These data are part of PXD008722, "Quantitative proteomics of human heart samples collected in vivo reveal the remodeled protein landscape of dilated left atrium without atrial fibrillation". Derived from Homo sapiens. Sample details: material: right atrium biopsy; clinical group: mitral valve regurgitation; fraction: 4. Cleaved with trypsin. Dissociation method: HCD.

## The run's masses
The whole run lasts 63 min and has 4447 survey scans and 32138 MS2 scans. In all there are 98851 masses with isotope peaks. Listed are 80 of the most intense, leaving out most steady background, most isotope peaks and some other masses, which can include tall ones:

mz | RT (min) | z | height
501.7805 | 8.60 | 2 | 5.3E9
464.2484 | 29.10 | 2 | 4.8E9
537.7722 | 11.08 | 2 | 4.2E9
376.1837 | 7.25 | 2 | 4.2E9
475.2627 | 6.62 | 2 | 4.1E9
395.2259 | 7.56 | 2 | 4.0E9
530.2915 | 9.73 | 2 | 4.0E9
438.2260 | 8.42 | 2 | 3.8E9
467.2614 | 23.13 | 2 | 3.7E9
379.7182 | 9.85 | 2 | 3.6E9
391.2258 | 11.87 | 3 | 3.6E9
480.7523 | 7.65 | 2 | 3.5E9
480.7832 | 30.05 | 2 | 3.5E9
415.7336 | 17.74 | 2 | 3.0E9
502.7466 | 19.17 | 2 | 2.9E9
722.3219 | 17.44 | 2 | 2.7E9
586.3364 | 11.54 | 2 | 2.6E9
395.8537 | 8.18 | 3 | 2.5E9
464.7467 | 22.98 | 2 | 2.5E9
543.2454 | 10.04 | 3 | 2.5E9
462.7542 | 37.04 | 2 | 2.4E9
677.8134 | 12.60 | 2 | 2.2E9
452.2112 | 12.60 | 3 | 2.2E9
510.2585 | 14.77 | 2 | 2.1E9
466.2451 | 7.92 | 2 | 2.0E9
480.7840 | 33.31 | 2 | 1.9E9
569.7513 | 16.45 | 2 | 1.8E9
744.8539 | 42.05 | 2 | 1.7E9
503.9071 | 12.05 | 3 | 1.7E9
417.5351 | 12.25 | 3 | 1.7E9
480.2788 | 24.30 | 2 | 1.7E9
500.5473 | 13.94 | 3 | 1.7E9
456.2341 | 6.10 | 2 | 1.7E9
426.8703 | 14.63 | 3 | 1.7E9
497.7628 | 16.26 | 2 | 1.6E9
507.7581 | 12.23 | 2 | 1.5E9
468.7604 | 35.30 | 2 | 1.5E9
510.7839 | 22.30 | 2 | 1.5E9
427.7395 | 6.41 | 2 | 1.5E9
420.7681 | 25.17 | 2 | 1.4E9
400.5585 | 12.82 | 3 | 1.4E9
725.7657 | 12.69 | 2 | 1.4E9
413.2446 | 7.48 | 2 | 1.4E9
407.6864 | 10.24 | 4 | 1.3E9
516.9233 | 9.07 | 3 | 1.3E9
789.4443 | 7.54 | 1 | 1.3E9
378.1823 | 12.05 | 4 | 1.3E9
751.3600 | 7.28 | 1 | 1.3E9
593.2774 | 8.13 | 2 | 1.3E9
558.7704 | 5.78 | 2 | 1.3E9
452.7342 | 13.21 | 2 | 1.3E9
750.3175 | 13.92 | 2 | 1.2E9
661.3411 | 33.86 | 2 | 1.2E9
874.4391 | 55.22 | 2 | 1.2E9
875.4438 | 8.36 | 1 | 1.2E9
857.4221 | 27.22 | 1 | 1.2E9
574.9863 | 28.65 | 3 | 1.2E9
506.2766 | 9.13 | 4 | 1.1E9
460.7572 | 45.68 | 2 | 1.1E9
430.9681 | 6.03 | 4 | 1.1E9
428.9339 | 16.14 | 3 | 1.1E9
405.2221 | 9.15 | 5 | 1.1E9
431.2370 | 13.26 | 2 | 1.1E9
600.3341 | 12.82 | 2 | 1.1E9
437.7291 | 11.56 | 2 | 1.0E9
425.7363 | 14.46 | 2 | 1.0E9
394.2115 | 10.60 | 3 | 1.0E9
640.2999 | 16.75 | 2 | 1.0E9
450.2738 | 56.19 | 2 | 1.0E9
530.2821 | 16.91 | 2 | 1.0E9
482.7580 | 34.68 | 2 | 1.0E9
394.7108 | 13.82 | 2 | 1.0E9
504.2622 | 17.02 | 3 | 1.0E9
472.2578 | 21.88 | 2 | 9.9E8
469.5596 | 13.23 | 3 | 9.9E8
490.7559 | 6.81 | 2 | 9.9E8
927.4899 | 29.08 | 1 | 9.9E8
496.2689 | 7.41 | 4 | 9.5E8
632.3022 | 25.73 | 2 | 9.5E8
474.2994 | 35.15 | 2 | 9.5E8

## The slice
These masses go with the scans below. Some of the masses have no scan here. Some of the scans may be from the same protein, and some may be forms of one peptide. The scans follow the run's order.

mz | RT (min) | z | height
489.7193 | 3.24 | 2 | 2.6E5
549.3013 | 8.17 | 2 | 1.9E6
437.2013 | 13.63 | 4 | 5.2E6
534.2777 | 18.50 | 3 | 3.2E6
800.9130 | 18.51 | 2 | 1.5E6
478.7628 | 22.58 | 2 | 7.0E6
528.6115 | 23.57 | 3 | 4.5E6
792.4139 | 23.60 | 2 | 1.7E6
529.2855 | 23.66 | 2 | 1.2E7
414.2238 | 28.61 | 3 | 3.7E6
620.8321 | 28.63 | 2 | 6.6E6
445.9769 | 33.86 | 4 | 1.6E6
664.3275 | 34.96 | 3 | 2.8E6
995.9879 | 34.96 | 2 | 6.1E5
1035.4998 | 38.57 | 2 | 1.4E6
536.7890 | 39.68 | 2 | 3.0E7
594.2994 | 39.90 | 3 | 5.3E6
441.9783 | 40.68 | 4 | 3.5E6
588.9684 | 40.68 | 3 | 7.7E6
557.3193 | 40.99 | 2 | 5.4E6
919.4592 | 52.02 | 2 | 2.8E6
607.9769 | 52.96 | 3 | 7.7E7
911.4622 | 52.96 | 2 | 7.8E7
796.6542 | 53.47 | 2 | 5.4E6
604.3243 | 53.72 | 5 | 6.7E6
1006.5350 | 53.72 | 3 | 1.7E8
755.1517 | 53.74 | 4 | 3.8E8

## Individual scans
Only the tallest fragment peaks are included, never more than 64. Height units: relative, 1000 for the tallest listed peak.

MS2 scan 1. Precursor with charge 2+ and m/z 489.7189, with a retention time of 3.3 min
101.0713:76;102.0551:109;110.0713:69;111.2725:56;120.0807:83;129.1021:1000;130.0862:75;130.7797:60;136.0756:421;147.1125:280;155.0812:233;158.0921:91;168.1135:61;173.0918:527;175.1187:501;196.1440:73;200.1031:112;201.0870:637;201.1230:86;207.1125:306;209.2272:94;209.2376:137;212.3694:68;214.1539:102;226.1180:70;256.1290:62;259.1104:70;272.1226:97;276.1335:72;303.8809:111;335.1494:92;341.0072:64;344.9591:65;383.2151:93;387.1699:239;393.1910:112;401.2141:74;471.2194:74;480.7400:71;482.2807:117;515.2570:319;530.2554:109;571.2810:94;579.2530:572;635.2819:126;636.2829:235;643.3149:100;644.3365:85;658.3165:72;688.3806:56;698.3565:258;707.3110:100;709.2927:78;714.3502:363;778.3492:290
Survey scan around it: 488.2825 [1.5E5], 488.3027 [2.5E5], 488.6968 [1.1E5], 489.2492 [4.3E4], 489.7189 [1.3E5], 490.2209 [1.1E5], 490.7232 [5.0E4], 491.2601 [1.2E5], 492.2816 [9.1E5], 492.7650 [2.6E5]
Top hit: AEAQGEAM[Oxidation]R
Est. probability: 0.99
Also possible: none
Annotation:
* 101.0713 = imm(Q)
* 102.0551 = imm(E)
* 158.0921 = y1-17
* 173.0918 = a2
* 175.1187 = y1
* 201.0870 = b2
* 272.1226 = b3
* 393.1910 = y3
* 515.2570 = y5-64
* 579.2530 = y5
* 643.3149 = y6-64
* 707.3110 = y6
* 714.3502 = y7-64
* 778.3492 = y7

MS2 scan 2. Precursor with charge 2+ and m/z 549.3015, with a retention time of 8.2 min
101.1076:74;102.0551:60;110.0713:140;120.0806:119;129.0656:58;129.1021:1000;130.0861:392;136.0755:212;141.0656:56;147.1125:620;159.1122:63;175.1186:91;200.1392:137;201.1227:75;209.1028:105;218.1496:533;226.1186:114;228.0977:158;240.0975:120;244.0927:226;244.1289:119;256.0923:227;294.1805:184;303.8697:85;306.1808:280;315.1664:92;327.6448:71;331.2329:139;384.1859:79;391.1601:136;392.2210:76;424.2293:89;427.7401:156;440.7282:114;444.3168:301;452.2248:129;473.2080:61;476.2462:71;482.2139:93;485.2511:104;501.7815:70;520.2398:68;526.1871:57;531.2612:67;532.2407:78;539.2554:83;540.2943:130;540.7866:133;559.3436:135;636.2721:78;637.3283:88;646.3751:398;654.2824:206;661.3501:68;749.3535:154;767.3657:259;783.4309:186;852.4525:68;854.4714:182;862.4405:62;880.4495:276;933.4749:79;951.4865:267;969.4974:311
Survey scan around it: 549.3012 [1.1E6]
Top hit: KDAHSN[Deamidated]LLAK
Est. probability: 0.99
Also possible: none
Annotation:
* 101.1076 = a1
* 110.0713 = imm(H)
* 129.1021 = y1-18
* 130.0861 = y1-17
* 147.1125 = y1
* 200.1392 = y2-18
* 201.1227 = y2-17
* 209.1028 = int AH
* 218.1496 = y2
* 226.1186 = b2-18
* 244.1289 = b2
* 315.1664 = b3
* 327.6448 = b6^2
* 331.2329 = y3
* 384.1859 = b7^2
* 392.2210 = y7^2
* 424.2293 = a4
* 427.7401 = y8^2
* 440.7282 = b8^2
* 444.3168 = y4
* 452.2248 = b4
* 476.2462 = b9^2
* 485.2511 = y9^2
* 539.2554 = b5
* 540.2943 = prec-18^2
* 540.7866 = prec-17^2
* 559.3436 = y5
* 636.2721 = b6-18
* 646.3751 = y6
* 654.2824 = b6
* 749.3535 = b7-18
* 767.3657 = b7
* 783.4309 = y7
* 852.4525 = a8
* 854.4714 = y8
* 862.4405 = b8-18
* 880.4495 = b8
* 933.4749 = b9-18
* 951.4865 = b9
* 969.4974 = y9

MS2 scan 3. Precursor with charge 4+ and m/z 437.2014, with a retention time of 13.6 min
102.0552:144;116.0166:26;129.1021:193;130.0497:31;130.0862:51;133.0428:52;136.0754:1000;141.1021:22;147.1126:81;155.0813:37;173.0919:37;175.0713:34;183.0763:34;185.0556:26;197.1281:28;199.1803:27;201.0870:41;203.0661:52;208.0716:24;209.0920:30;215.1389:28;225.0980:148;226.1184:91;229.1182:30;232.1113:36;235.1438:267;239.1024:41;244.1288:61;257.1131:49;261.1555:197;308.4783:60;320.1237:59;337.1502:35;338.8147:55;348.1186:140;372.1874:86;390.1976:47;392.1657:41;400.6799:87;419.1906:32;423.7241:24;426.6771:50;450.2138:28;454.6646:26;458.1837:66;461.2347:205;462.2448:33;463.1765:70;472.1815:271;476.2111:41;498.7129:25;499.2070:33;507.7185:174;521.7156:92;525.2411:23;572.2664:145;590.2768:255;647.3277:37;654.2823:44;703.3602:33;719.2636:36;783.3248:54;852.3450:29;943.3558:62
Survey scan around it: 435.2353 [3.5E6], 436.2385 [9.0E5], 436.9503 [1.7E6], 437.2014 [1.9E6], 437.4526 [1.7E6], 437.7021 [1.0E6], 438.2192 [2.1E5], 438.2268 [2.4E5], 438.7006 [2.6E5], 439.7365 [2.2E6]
Top hit: SHGKDEEC[Carbamidomethyl]VLEAENK as its M+1 isotope
Est. probability: 0.99
Also possible: none
Annotation:
* 102.0552 = imm(E)
* 129.1021 = y1-18
* 130.0862 = y1-17
* 133.0428 = imm(C(cam))
* 147.1126 = y1
* 225.0980 = b2
* 244.1288 = y2-17
* 261.1555 = y2
* 372.1874 = y3-18
* 390.1976 = y3
* 392.1657 = b7^2
* 461.2347 = y4
* 463.1765 = b8-18^2
* 472.1815 = b8^2
* 521.7156 = b9^2
* 525.2411 = b5
* 572.2664 = y5-18
* 590.2768 = y5
* 654.2823 = b6
* 703.3602 = y6
* 783.3248 = b7
* 943.3558 = b8

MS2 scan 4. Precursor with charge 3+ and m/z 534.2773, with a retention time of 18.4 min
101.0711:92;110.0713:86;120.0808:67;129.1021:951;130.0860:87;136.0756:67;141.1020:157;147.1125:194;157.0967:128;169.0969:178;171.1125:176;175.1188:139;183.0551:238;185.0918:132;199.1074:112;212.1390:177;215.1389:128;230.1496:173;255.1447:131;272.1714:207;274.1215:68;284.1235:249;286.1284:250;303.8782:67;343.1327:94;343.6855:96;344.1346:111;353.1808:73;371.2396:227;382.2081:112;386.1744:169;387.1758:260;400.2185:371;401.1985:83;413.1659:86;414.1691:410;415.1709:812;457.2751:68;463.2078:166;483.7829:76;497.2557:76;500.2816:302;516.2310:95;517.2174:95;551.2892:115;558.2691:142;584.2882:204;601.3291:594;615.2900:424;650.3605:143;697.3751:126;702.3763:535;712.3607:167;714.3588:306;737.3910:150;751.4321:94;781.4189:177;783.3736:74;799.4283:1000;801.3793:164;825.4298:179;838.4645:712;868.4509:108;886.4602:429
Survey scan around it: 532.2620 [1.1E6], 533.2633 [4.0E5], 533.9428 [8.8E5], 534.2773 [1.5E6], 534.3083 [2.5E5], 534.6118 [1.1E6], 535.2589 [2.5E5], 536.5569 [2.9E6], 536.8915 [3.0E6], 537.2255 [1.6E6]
Top hit: KM[Oxidation]GPQGVSPTTEVPR as its M+1 isotope
Est. probability: 0.95
Also possible: KMGP[Oxidation]QGVSPTTEVPR as its M+1 isotope, probability 0.05
Too few site-determining ions to place the modification firmly.
Annotation for the first candidate:
* 101.0711 = imm(Q)
* 175.1188 = y1
* 212.1390 = b2-64
* 255.1447 = y2-17
* 272.1714 = y2
* 371.2396 = y3
* 382.2081 = int PQGV
* 400.2185 = y7^2
* 401.1985 = b8^2
* 500.2816 = y4
* 551.2892 = b6-64
* 558.2691 = b5
* 601.3291 = y5
* 615.2900 = b6
* 650.3605 = b7-64
* 702.3763 = y6
* 714.3588 = b7
* 737.3910 = b8-64
* 781.4189 = y7-18
* 783.3736 = b8-18
* 799.4283 = y7
* 868.4509 = y8-18
* 886.4602 = y8

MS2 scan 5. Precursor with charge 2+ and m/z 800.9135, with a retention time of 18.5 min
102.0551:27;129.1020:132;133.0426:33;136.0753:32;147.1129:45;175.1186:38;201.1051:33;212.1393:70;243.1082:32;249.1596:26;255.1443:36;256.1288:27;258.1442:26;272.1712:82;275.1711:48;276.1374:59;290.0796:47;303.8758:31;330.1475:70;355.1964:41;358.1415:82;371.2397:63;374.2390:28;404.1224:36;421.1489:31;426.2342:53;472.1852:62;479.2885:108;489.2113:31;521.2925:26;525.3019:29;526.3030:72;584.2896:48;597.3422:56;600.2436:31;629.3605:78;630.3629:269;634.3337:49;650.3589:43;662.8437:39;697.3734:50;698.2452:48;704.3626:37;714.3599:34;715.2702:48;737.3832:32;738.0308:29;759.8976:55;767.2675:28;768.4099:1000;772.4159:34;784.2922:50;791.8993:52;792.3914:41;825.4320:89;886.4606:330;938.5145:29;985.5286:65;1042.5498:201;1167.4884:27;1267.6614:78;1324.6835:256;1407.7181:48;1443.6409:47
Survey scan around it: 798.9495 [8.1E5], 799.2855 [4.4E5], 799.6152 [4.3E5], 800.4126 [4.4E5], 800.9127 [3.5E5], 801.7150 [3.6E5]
Top hit: KM[Oxidation]GPQGVSPTTEVPR as its M+1 isotope
Est. probability: 0.99
Also possible: none
Annotation:
* 102.0551 = imm(E)
* 175.1186 = y1
* 212.1393 = b2-64
* 255.1443 = y2-17
* 272.1712 = y2
* 276.1374 = b2
* 371.2397 = y3
* 634.3337 = y12^2
* 650.3589 = b7-64
* 662.8437 = y13^2
* 714.3599 = b7
* 768.4099 = prec-64^2
* 791.8993 = prec-17^2
* 886.4606 = y8
* 985.5286 = y9
* 1042.5498 = y10
* 1267.6614 = y12
* 1324.6835 = y13
* 1407.7181 = y14-64

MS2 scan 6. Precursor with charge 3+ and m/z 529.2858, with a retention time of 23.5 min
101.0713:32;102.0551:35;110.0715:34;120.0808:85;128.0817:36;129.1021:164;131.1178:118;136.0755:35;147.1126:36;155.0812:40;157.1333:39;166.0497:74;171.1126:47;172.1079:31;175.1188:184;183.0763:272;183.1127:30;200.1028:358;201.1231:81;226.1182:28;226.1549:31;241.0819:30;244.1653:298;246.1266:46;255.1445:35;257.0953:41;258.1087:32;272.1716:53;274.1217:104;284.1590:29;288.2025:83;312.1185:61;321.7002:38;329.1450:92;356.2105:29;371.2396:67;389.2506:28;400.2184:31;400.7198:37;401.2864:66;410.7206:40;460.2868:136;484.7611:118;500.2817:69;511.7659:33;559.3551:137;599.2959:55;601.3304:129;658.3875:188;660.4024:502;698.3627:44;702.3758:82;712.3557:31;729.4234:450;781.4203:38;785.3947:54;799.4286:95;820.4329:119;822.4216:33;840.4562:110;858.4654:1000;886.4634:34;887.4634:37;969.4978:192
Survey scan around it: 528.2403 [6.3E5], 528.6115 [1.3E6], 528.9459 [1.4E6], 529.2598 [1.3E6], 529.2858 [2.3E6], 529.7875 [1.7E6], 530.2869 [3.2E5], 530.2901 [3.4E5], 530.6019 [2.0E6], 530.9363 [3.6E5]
Top hit: KMGPQGVSPTTEVPR as its M+2 isotope
Est. probability: 0.90
Also possible: none
Annotation:
* 101.0713 = imm(Q)
* 102.0551 = imm(E)
* 175.1188 = y1
* 255.1445 = y2-17
* 272.1716 = y2
* 371.2396 = y3
* 400.2184 = y7^2
* 400.7198 = y7^2 M+1
* 500.2817 = y4
* 599.2959 = b6
* 601.3304 = y5
* 698.3627 = b7
* 702.3758 = y6
* 781.4203 = y7-18
* 785.3947 = b8
* 799.4286 = y7
* 886.4634 = y8
* 887.4634 = y8 M+1

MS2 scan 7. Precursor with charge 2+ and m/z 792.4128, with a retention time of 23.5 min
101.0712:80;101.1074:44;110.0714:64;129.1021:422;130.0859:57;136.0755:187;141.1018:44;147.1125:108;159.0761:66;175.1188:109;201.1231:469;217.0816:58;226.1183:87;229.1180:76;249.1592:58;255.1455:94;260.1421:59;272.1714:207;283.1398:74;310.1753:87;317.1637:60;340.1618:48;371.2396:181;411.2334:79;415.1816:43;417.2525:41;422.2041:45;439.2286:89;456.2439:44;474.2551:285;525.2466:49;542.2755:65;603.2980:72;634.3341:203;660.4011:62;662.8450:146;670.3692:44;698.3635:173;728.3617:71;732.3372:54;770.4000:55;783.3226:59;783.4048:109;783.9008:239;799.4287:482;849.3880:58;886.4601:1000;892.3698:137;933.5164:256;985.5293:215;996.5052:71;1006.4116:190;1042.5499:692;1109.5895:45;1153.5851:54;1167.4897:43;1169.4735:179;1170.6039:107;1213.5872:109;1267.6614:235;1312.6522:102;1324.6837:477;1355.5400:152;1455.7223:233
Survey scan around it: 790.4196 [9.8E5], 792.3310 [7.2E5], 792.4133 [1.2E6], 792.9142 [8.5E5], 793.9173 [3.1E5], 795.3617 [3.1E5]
Top hit: KMGPQGVSPTTEVPR
Est. probability: 0.99
Also possible: none
Annotation:
* 101.0712 = imm(Q)
* 101.1074 = a1
* 175.1188 = y1
* 226.1183 = int PQ
* 255.1455 = y2-17
* 260.1421 = b2
* 272.1714 = y2
* 283.1398 = int GPQ
* 317.1637 = b3
* 340.1618 = int GPQG
* 371.2396 = y3
* 525.2466 = b5-17
* 542.2755 = b5
* 634.3341 = y12^2
* 662.8450 = y13^2
* 670.3692 = a7
* 698.3635 = b7
* 728.3617 = y14^2
* 783.4048 = prec-18^2
* 783.9008 = prec-17^2
* 799.4287 = y7
* 886.4601 = y8
* 985.5293 = y9
* 1042.5499 = y10
* 1153.5851 = y11-17
* 1170.6039 = y11
* 1213.5872 = b12
* 1267.6614 = y12
* 1312.6522 = b13
* 1324.6837 = y13
* 1455.7223 = y14
Looks chimeric with: DINAYNC[Carbamidomethyl]EEPTEK, 2+, precursor 791.84. Ions: y1 147.1125, b2 229.1180, y4 474.2551, y5 603.2980, y6 732.3372, y7 892.3698, y8 1006.4116, y9 1169.4735

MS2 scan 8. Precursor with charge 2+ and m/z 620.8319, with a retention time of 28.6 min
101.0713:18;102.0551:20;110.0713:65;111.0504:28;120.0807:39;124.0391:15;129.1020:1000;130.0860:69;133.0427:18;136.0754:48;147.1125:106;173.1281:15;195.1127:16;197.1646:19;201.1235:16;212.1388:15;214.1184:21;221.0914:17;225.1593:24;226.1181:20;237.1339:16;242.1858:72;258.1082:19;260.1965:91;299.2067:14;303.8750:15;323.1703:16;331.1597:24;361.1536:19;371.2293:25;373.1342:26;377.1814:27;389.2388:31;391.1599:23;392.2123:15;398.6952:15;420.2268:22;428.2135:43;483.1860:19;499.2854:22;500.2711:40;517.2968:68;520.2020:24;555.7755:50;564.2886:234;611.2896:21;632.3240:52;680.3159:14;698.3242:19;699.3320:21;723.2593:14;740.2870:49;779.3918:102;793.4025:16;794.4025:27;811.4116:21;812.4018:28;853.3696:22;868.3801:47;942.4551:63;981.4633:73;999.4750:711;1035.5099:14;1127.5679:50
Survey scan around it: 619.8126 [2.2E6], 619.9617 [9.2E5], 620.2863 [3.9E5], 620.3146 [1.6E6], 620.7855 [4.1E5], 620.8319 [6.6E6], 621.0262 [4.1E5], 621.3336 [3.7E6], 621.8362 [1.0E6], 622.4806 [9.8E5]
Top hit: IKGYFDQELK
Est. probability: 0.99
Also possible: none
Annotation:
* 101.0713 = imm(Q)
* 102.0551 = imm(E)
* 120.0807 = imm(F)
* 129.1020 = y1-18
* 130.0860 = y1-17
* 136.0754 = imm(Y)
* 147.1125 = y1
* 221.0914 = int GY
* 225.1593 = b2-17
* 242.1858 = b2
* 258.1082 = int QE
* 260.1965 = y2
* 299.2067 = b3
* 371.2293 = y3-18
* 373.1342 = int DQE
* 389.2388 = y3
* 391.1599 = int FDQ
* 483.1860 = int GYFD
* 499.2854 = y4-18
* 500.2711 = y4-17
* 517.2968 = y4
* 520.2020 = int FDQE
* 555.7755 = y9-17^2
* 564.2886 = y9^2
* 632.3240 = y5
* 779.3918 = y6
* 942.4551 = y7
* 981.4633 = b8
* 999.4750 = y8
* 1127.5679 = y9

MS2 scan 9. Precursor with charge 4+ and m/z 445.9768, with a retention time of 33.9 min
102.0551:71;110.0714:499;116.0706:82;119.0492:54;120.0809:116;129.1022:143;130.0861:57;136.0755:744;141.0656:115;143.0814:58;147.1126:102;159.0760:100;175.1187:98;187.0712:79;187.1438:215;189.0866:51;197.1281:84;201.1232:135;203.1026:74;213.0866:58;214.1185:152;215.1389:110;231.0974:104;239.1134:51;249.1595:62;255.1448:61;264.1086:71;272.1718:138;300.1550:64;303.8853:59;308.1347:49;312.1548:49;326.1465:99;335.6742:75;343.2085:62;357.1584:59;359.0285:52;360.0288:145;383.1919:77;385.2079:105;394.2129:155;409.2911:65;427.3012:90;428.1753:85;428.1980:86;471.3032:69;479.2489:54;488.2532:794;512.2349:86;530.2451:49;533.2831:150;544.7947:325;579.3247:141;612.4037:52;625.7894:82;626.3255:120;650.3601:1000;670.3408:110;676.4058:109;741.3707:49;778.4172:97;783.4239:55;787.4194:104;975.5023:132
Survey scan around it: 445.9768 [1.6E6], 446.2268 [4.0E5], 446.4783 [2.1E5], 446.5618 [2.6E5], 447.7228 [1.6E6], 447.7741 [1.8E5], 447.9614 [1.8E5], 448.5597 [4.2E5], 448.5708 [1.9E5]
Top hit: ADLTEYLSTH[Oxidation]YKAPR
Est. probability: 0.40
Also possible: none
Annotation:
* 102.0551 = imm(E)
* 110.0714 = imm(H)
* 136.0755 = imm(Y)
* 159.0760 = a2
* 175.1187 = y1
* 187.0712 = b2
* 187.1438 = int LT-28
* 189.0866 = int ST
* 197.1281 = int LT-18
* 201.1232 = int LS
* 203.1026 = int TE-28
* 213.0866 = int TE-18
* 215.1389 = int LT
* 231.0974 = int TE
* 255.1448 = y2-17
* 272.1718 = y2
* 300.1550 = b3
* 343.2085 = y3
* 383.1919 = b4-18
* 394.2129 = y6^2
* 471.3032 = y4
* 479.2489 = y8-18^2
* 488.2532 = y8^2
* 512.2349 = b5-18
* 530.2451 = b5
* 544.7947 = y9^2
* 626.3255 = y10^2
* 741.3707 = y12^2
* 787.4194 = y6
* 975.5023 = y8

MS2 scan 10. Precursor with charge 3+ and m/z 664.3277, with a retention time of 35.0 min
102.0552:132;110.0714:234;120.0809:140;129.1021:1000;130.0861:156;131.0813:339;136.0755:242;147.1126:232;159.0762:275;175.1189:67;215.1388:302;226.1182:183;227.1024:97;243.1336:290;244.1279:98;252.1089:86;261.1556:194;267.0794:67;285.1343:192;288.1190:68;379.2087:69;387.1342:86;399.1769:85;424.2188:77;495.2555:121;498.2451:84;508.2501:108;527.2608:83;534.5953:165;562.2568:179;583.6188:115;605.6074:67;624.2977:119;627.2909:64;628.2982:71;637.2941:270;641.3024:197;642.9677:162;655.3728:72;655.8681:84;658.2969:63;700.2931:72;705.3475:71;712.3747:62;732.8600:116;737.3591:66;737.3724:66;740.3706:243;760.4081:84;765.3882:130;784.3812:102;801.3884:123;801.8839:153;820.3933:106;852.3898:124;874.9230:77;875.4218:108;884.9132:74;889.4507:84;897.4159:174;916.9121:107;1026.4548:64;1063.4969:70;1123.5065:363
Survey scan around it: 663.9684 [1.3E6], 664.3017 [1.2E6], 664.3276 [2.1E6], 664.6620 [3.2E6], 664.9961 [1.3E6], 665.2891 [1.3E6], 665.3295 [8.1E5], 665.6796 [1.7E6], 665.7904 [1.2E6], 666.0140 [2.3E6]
Top hit: LQ[Deamidated]FHNVKPEC[Carbamidomethyl]LEAYNK
Est. probability: 0.95
Also possible: none
Annotation:
* 102.0552 = imm(E)
* 110.0714 = imm(H)
* 120.0809 = imm(F)
* 129.1021 = y1-18
* 130.0861 = y1-17
* 131.0813 = y2^2
* 136.0755 = imm(Y)
* 147.1126 = y1
* 215.1388 = a2
* 227.1024 = int PE
* 243.1336 = b2
* 244.1279 = y2-17
* 252.1089 = int HN
* 261.1556 = y2
* 285.1343 = int FH
* 387.1342 = int PEC[Carbamidomethyl]
* 399.1769 = int FHN
* 424.2188 = y3
* 495.2555 = y4
* 498.2451 = int FHNV
* 527.2608 = b4
* 534.5953 = y13^3
* 562.2568 = y9^2
* 583.6188 = y14^3
* 624.2977 = y5
* 641.3024 = b5
* 700.2931 = int PEC[Carbamidomethyl]LEA
* 712.3747 = a6
* 732.8600 = y12^2
* 740.3706 = b6
* 784.3812 = b13^2
* 801.3884 = y13^2
* 801.8839 = y13^2 M+1
* 874.9230 = y14^2
* 875.4218 = y14^2 M+1
* 897.4159 = y7
* 1026.4548 = y8
* 1123.5065 = y9

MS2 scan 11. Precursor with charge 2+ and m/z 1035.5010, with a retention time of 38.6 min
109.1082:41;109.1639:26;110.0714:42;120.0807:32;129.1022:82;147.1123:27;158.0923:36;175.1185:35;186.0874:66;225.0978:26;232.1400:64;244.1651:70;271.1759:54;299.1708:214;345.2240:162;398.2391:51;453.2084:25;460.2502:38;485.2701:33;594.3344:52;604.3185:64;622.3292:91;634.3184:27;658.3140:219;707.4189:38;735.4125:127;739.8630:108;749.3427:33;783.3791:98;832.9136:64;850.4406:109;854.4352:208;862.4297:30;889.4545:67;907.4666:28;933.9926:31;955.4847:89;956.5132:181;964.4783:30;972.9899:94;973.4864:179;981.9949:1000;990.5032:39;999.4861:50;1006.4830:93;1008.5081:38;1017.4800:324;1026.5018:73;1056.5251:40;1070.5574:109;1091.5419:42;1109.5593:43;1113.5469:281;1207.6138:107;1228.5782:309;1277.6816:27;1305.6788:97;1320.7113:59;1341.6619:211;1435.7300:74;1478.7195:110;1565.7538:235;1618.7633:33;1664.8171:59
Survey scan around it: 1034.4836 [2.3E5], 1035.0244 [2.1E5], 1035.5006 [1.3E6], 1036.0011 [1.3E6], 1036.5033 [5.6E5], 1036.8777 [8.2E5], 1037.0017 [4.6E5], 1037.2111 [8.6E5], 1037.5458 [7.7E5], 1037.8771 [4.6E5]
Top hit: NALVSHLDGTTP[Oxidation]VC[Carbamidomethyl]EDIGR
Est. probability: 0.60
Also possible: none
Annotation:
* 110.0714 = imm(H)
* 158.0923 = a2
* 175.1185 = y1
* 186.0874 = b2
* 232.1400 = y2
* 271.1759 = a3
* 299.1708 = b3
* 345.2240 = y3
* 398.2391 = b4
* 453.2084 = int SHLD
* 460.2502 = y4
* 485.2701 = b5
* 594.3344 = a6
* 604.3185 = b6-18
* 622.3292 = b6
* 707.4189 = a7
* 735.4125 = b7
* 850.4406 = b8
* 889.4545 = b9-18
* 907.4666 = b9
* 990.5032 = b10-18
* 1008.5081 = b10
* 1026.5018 = prec-18^2
* 1091.5419 = b11-18
* 1109.5593 = b11

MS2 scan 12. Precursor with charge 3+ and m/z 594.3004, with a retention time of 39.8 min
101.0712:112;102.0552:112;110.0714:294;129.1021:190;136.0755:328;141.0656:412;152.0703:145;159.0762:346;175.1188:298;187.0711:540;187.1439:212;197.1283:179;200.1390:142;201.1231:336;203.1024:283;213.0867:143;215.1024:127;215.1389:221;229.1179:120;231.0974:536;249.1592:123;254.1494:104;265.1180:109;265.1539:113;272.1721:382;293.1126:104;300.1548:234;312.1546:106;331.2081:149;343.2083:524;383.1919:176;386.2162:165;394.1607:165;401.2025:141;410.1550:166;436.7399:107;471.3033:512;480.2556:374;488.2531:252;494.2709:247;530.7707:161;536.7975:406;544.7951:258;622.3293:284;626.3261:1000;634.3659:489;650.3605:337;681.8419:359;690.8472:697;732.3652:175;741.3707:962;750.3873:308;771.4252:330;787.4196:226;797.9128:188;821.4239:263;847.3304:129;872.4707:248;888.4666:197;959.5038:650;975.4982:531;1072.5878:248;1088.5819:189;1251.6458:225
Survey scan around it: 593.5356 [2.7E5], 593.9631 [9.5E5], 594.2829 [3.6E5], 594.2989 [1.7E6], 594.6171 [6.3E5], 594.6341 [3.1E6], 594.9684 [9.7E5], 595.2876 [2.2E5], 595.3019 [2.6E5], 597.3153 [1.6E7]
Top hit: unknown

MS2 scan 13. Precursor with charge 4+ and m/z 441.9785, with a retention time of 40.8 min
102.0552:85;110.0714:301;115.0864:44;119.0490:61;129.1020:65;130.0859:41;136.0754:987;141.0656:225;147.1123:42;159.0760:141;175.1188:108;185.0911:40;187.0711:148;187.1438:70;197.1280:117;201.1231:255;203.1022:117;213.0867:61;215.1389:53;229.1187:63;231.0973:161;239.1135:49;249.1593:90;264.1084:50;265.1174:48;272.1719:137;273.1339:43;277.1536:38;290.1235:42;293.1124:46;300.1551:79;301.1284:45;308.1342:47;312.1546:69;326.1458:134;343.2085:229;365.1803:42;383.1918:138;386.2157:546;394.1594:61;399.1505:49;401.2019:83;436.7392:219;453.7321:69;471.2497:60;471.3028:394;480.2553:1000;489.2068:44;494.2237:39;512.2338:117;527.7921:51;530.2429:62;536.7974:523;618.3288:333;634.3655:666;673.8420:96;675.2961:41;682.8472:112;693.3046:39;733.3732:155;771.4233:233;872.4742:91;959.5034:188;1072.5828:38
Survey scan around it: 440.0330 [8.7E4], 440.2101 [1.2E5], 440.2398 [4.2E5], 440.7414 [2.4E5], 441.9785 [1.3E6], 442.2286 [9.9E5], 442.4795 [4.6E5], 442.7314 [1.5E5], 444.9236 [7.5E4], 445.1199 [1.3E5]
Top hit: ADLTEYLSTHYKAPR
Est. probability: 0.99
Also possible: none
Annotation:
* 102.0552 = imm(E)
* 110.0714 = imm(H)
* 136.0754 = imm(Y)
* 159.0760 = a2
* 175.1188 = y1
* 187.0711 = b2
* 187.1438 = int LT-28
* 197.1280 = int LT-18
* 201.1231 = int LS
* 203.1022 = int TE-28
* 213.0867 = int TE-18
* 215.1389 = int LT
* 229.1187 = int DL
* 231.0973 = int TE
* 239.1135 = int TH
* 249.1593 = int YL-28
* 265.1174 = int EY-28
* 272.1719 = y2
* 273.1339 = int HY-28
* 277.1536 = int YL
* 293.1124 = int EY
* 300.1551 = b3
* 301.1284 = int HY
* 308.1342 = int STH-18
* 326.1458 = int STH
* 343.2085 = y3
* 383.1918 = b4-18
* 386.2157 = y6^2
* 394.1594 = int TEY
* 401.2019 = b4
* 436.7392 = y7^2
* 471.2497 = y8-18^2
* 471.3028 = y4
* 480.2553 = y8^2
* 489.2068 = int STHY
* 512.2338 = b5-18
* 527.7921 = y9-18^2
* 530.2429 = b5
* 536.7974 = y9^2
* 618.3288 = y10^2
* 634.3655 = y5
* 673.8420 = y11-18^2
* 675.2961 = b6-18
* 682.8472 = y11^2
* 693.3046 = b6
* 733.3732 = y12^2
* 771.4233 = y6
* 872.4742 = y7
* 959.5034 = y8
* 1072.5828 = y9

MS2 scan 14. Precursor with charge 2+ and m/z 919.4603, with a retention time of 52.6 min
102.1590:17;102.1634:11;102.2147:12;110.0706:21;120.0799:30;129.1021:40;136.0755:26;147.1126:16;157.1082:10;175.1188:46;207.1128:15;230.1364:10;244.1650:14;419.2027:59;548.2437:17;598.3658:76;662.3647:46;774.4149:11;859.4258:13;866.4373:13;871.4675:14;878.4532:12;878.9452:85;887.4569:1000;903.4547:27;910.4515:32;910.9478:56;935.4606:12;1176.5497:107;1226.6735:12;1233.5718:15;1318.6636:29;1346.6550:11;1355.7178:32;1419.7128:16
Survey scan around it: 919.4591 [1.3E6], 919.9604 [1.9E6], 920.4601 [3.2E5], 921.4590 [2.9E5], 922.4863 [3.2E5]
Top hit: RFDEILEASDGIM[Oxidation]VAR
Est. probability: 0.99
Also possible: none
Annotation:
* 120.0799 = imm(F)
* 157.1082 = y1-18
* 175.1188 = y1
* 419.2027 = b3
* 548.2437 = b4
* 598.3658 = y6-64
* 662.3647 = y6
* 774.4149 = b6
* 887.4569 = prec-64^2
* 903.4547 = b7
* 910.4515 = prec-18^2
* 910.9478 = prec-17^2
* 935.4606 = y9
* 1176.5497 = b10
* 1226.6735 = y12-64
* 1233.5718 = b11
* 1318.6636 = a12
* 1346.6550 = b12
* 1355.7178 = y13-64
* 1419.7128 = y13

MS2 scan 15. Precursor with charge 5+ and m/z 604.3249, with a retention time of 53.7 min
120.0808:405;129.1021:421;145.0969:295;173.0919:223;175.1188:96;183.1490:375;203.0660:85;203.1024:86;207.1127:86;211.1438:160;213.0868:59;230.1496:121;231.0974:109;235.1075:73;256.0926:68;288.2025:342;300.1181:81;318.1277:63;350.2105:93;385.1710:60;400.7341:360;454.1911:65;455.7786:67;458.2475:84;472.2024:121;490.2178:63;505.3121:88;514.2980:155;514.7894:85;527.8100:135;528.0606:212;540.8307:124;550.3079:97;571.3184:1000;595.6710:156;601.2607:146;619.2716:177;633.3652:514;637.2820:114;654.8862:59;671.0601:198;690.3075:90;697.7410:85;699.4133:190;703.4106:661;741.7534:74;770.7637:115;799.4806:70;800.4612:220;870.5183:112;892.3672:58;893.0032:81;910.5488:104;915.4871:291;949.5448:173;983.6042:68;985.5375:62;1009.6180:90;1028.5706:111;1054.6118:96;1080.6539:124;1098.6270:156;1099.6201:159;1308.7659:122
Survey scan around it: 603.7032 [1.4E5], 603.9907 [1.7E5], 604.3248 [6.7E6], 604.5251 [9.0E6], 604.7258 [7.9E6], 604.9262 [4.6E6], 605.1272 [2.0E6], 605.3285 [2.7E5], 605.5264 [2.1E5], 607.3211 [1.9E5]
Top hit: TATESFASDPILYRPVAVALDTKGPEIR
Est. probability: 0.99
Also possible: none
Annotation:
* 120.0808 = imm(F)
* 145.0969 = a2
* 173.0919 = b2
* 175.1188 = y1
* 183.1490 = int PI-28
* 203.0660 = int SD
* 203.1024 = int TE-28
* 207.1127 = int SF-28
* 211.1438 = int PI
* 213.0868 = int DP
* 230.1496 = int TK
* 231.0974 = int TE
* 235.1075 = int SF
* 288.2025 = y2
* 300.1181 = int SDP
* 318.1277 = int TES
* 350.2105 = y6^2
* 385.1710 = b4-18
* 400.7341 = y7^2
* 458.2475 = y8^2
* 472.2024 = b5-18
* 490.2178 = b5
* 514.2980 = y4
* 514.7894 = y9^2
* 550.3079 = y10^2
* 571.3184 = y5
* 595.6710 = y16^3
* 619.2716 = b6-18
* 633.3652 = y17^3
* 637.2820 = b6
* 671.0601 = y18^3
* 690.3075 = b7-18
* 699.4133 = y6
* 703.4106 = y19^3
* 741.7534 = y20^3
* 770.7637 = y21^3
* 800.4612 = y7
* 892.3672 = b9-18
* 893.0032 = y16^2
* 915.4871 = y8
* 949.5448 = y17^2
* 1028.5706 = y9
* 1054.6118 = y19^2

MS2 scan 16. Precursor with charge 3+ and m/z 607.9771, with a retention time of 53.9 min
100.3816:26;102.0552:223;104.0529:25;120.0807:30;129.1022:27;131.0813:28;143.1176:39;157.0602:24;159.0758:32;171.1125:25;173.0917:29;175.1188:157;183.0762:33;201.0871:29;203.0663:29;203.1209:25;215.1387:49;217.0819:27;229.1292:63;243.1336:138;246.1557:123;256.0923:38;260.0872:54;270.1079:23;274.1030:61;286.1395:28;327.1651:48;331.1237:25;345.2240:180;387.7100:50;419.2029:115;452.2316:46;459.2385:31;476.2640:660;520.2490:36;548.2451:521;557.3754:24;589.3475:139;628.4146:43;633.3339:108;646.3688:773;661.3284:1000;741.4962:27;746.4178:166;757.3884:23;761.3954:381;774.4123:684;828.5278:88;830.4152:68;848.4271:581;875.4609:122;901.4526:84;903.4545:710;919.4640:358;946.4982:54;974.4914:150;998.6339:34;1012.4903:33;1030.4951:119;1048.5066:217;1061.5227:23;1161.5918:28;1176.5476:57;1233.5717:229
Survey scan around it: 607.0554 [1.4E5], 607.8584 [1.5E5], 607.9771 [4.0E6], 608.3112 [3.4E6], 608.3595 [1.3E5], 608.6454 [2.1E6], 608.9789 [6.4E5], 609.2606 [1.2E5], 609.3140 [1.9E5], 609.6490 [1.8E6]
Compared with scan 14, this peptide measures about 16.00 Da lighter. Shared peaks include that scan's b3, b4, b6, b7, b10, b11 and y1. Moved by the same mass: that scan's y6 to 646.3688, y9 to 919.4640.
Top hit: RFDEILEASDGIMVAR
Est. probability: 0.99
Also possible: none
Annotation:
* 102.0552 = imm(E)
* 104.0529 = imm(M)
* 120.0807 = imm(F)
* 131.0813 = int AS-28
* 143.1176 = int GI-28
* 159.0758 = int AS
* 171.1125 = int GI
* 173.0917 = int EA-28
* 175.1188 = y1
* 183.0762 = int EA-18
* 201.0871 = int EA
* 203.0663 = int SD
* 215.1387 = int EI-28
* 229.1292 = y2-17
* 243.1336 = int EI
* 246.1557 = y2
* 256.0923 = int ASD-18
* 260.0872 = int SDG
* 274.1030 = int ASD
* 286.1395 = int DGI
* 331.1237 = int ASDG
* 345.2240 = y3
* 387.7100 = b6^2
* 419.2029 = b3
* 452.2316 = b7^2
* 459.2385 = y4-17
* 476.2640 = y4
* 520.2490 = a4
* 548.2451 = b4
* 589.3475 = y5
* 633.3339 = a5
* 646.3688 = y6
* 661.3284 = b5
* 746.4178 = a6
* 757.3884 = b6-17
* 761.3954 = y7
* 774.4123 = b6
* 830.4152 = y8-18
* 848.4271 = y8
* 875.4609 = a7
* 901.4526 = y9-18
* 903.4545 = b7
* 919.4640 = y9
* 946.4982 = a8
* 974.4914 = b8
* 1030.4951 = y10-18
* 1048.5066 = y10
* 1061.5227 = b9
* 1161.5918 = y11
* 1176.5476 = b10
* 1233.5717 = b11

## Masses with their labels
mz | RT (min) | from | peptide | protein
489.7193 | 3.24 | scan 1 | AEAQGEAM[Oxidation]R | FAM98C
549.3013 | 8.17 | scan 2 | KDAHSN[Deamidated]LLAK | NIPSNAP2
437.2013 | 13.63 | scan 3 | SHGKDEEC[Carbamidomethyl]VLEAENK as its M+1 isotope | BCAP29
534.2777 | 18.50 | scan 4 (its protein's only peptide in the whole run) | KM[Oxidation]GPQGVSPTTEVPR as its M+1 isotope (site uncertain) | OBSCN (rests on one peptide)
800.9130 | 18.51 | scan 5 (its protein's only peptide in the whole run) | KM[Oxidation]GPQGVSPTTEVPR as its M+1 isotope | OBSCN (rests on one peptide)
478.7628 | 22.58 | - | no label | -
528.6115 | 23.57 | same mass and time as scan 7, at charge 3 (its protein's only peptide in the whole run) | KMGPQGVSPTTEVPR | OBSCN (rests on one peptide)
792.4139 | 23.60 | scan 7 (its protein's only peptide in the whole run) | KMGPQGVSPTTEVPR | OBSCN (rests on one peptide)
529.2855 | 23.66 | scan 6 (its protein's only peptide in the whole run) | KMGPQGVSPTTEVPR as its M+2 isotope | OBSCN (rests on one peptide)
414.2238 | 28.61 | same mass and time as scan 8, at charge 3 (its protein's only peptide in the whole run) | IKGYFDQELK | MRPL49 (rests on one peptide)
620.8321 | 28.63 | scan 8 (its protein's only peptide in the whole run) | IKGYFDQELK | MRPL49 (rests on one peptide)
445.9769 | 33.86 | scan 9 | ADLTEYLSTH[Oxidation]YKAPR (only a guess) | UQCRC1, if the peptide is right
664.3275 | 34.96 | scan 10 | LQ[Deamidated]FHNVKPEC[Carbamidomethyl]LEAYNK | NIPSNAP2
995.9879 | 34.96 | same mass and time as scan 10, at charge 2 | LQ[Deamidated]FHNVKPEC[Carbamidomethyl]LEAYNK | NIPSNAP2
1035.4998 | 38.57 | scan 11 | NALVSHLDGTTP[Oxidation]VC[Carbamidomethyl]EDIGR (uncertain) | UQCRC1, if the peptide is right
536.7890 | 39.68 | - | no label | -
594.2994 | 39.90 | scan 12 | no label | -
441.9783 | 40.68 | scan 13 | ADLTEYLSTHYKAPR | UQCRC1
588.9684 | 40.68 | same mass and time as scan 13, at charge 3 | ADLTEYLSTHYKAPR | UQCRC1
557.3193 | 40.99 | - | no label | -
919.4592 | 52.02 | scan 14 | RFDEILEASDGIM[Oxidation]VAR | PKM
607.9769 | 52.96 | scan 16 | RFDEILEASDGIMVAR | PKM
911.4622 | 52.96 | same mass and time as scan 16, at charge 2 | RFDEILEASDGIMVAR | PKM
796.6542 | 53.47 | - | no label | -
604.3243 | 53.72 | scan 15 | TATESFASDPILYRPVAVALDTKGPEIR | PKM
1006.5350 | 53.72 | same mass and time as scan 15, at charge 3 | TATESFASDPILYRPVAVALDTKGPEIR | PKM
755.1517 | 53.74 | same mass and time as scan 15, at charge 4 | TATESFASDPILYRPVAVALDTKGPEIR | PKM

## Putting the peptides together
- Scans 2 and 10: 2 peptides of Protein NipSnap homolog 2 (NIPSNAP2, O75323). These scans cover residues 58-67 and 76-91 of its 286 residues.
- Scans 14, 15 and 16: 2 peptides of Pyruvate kinase PKM (PKM, P14618). These scans cover residues 93-120 and 279-294 of its 531 residues.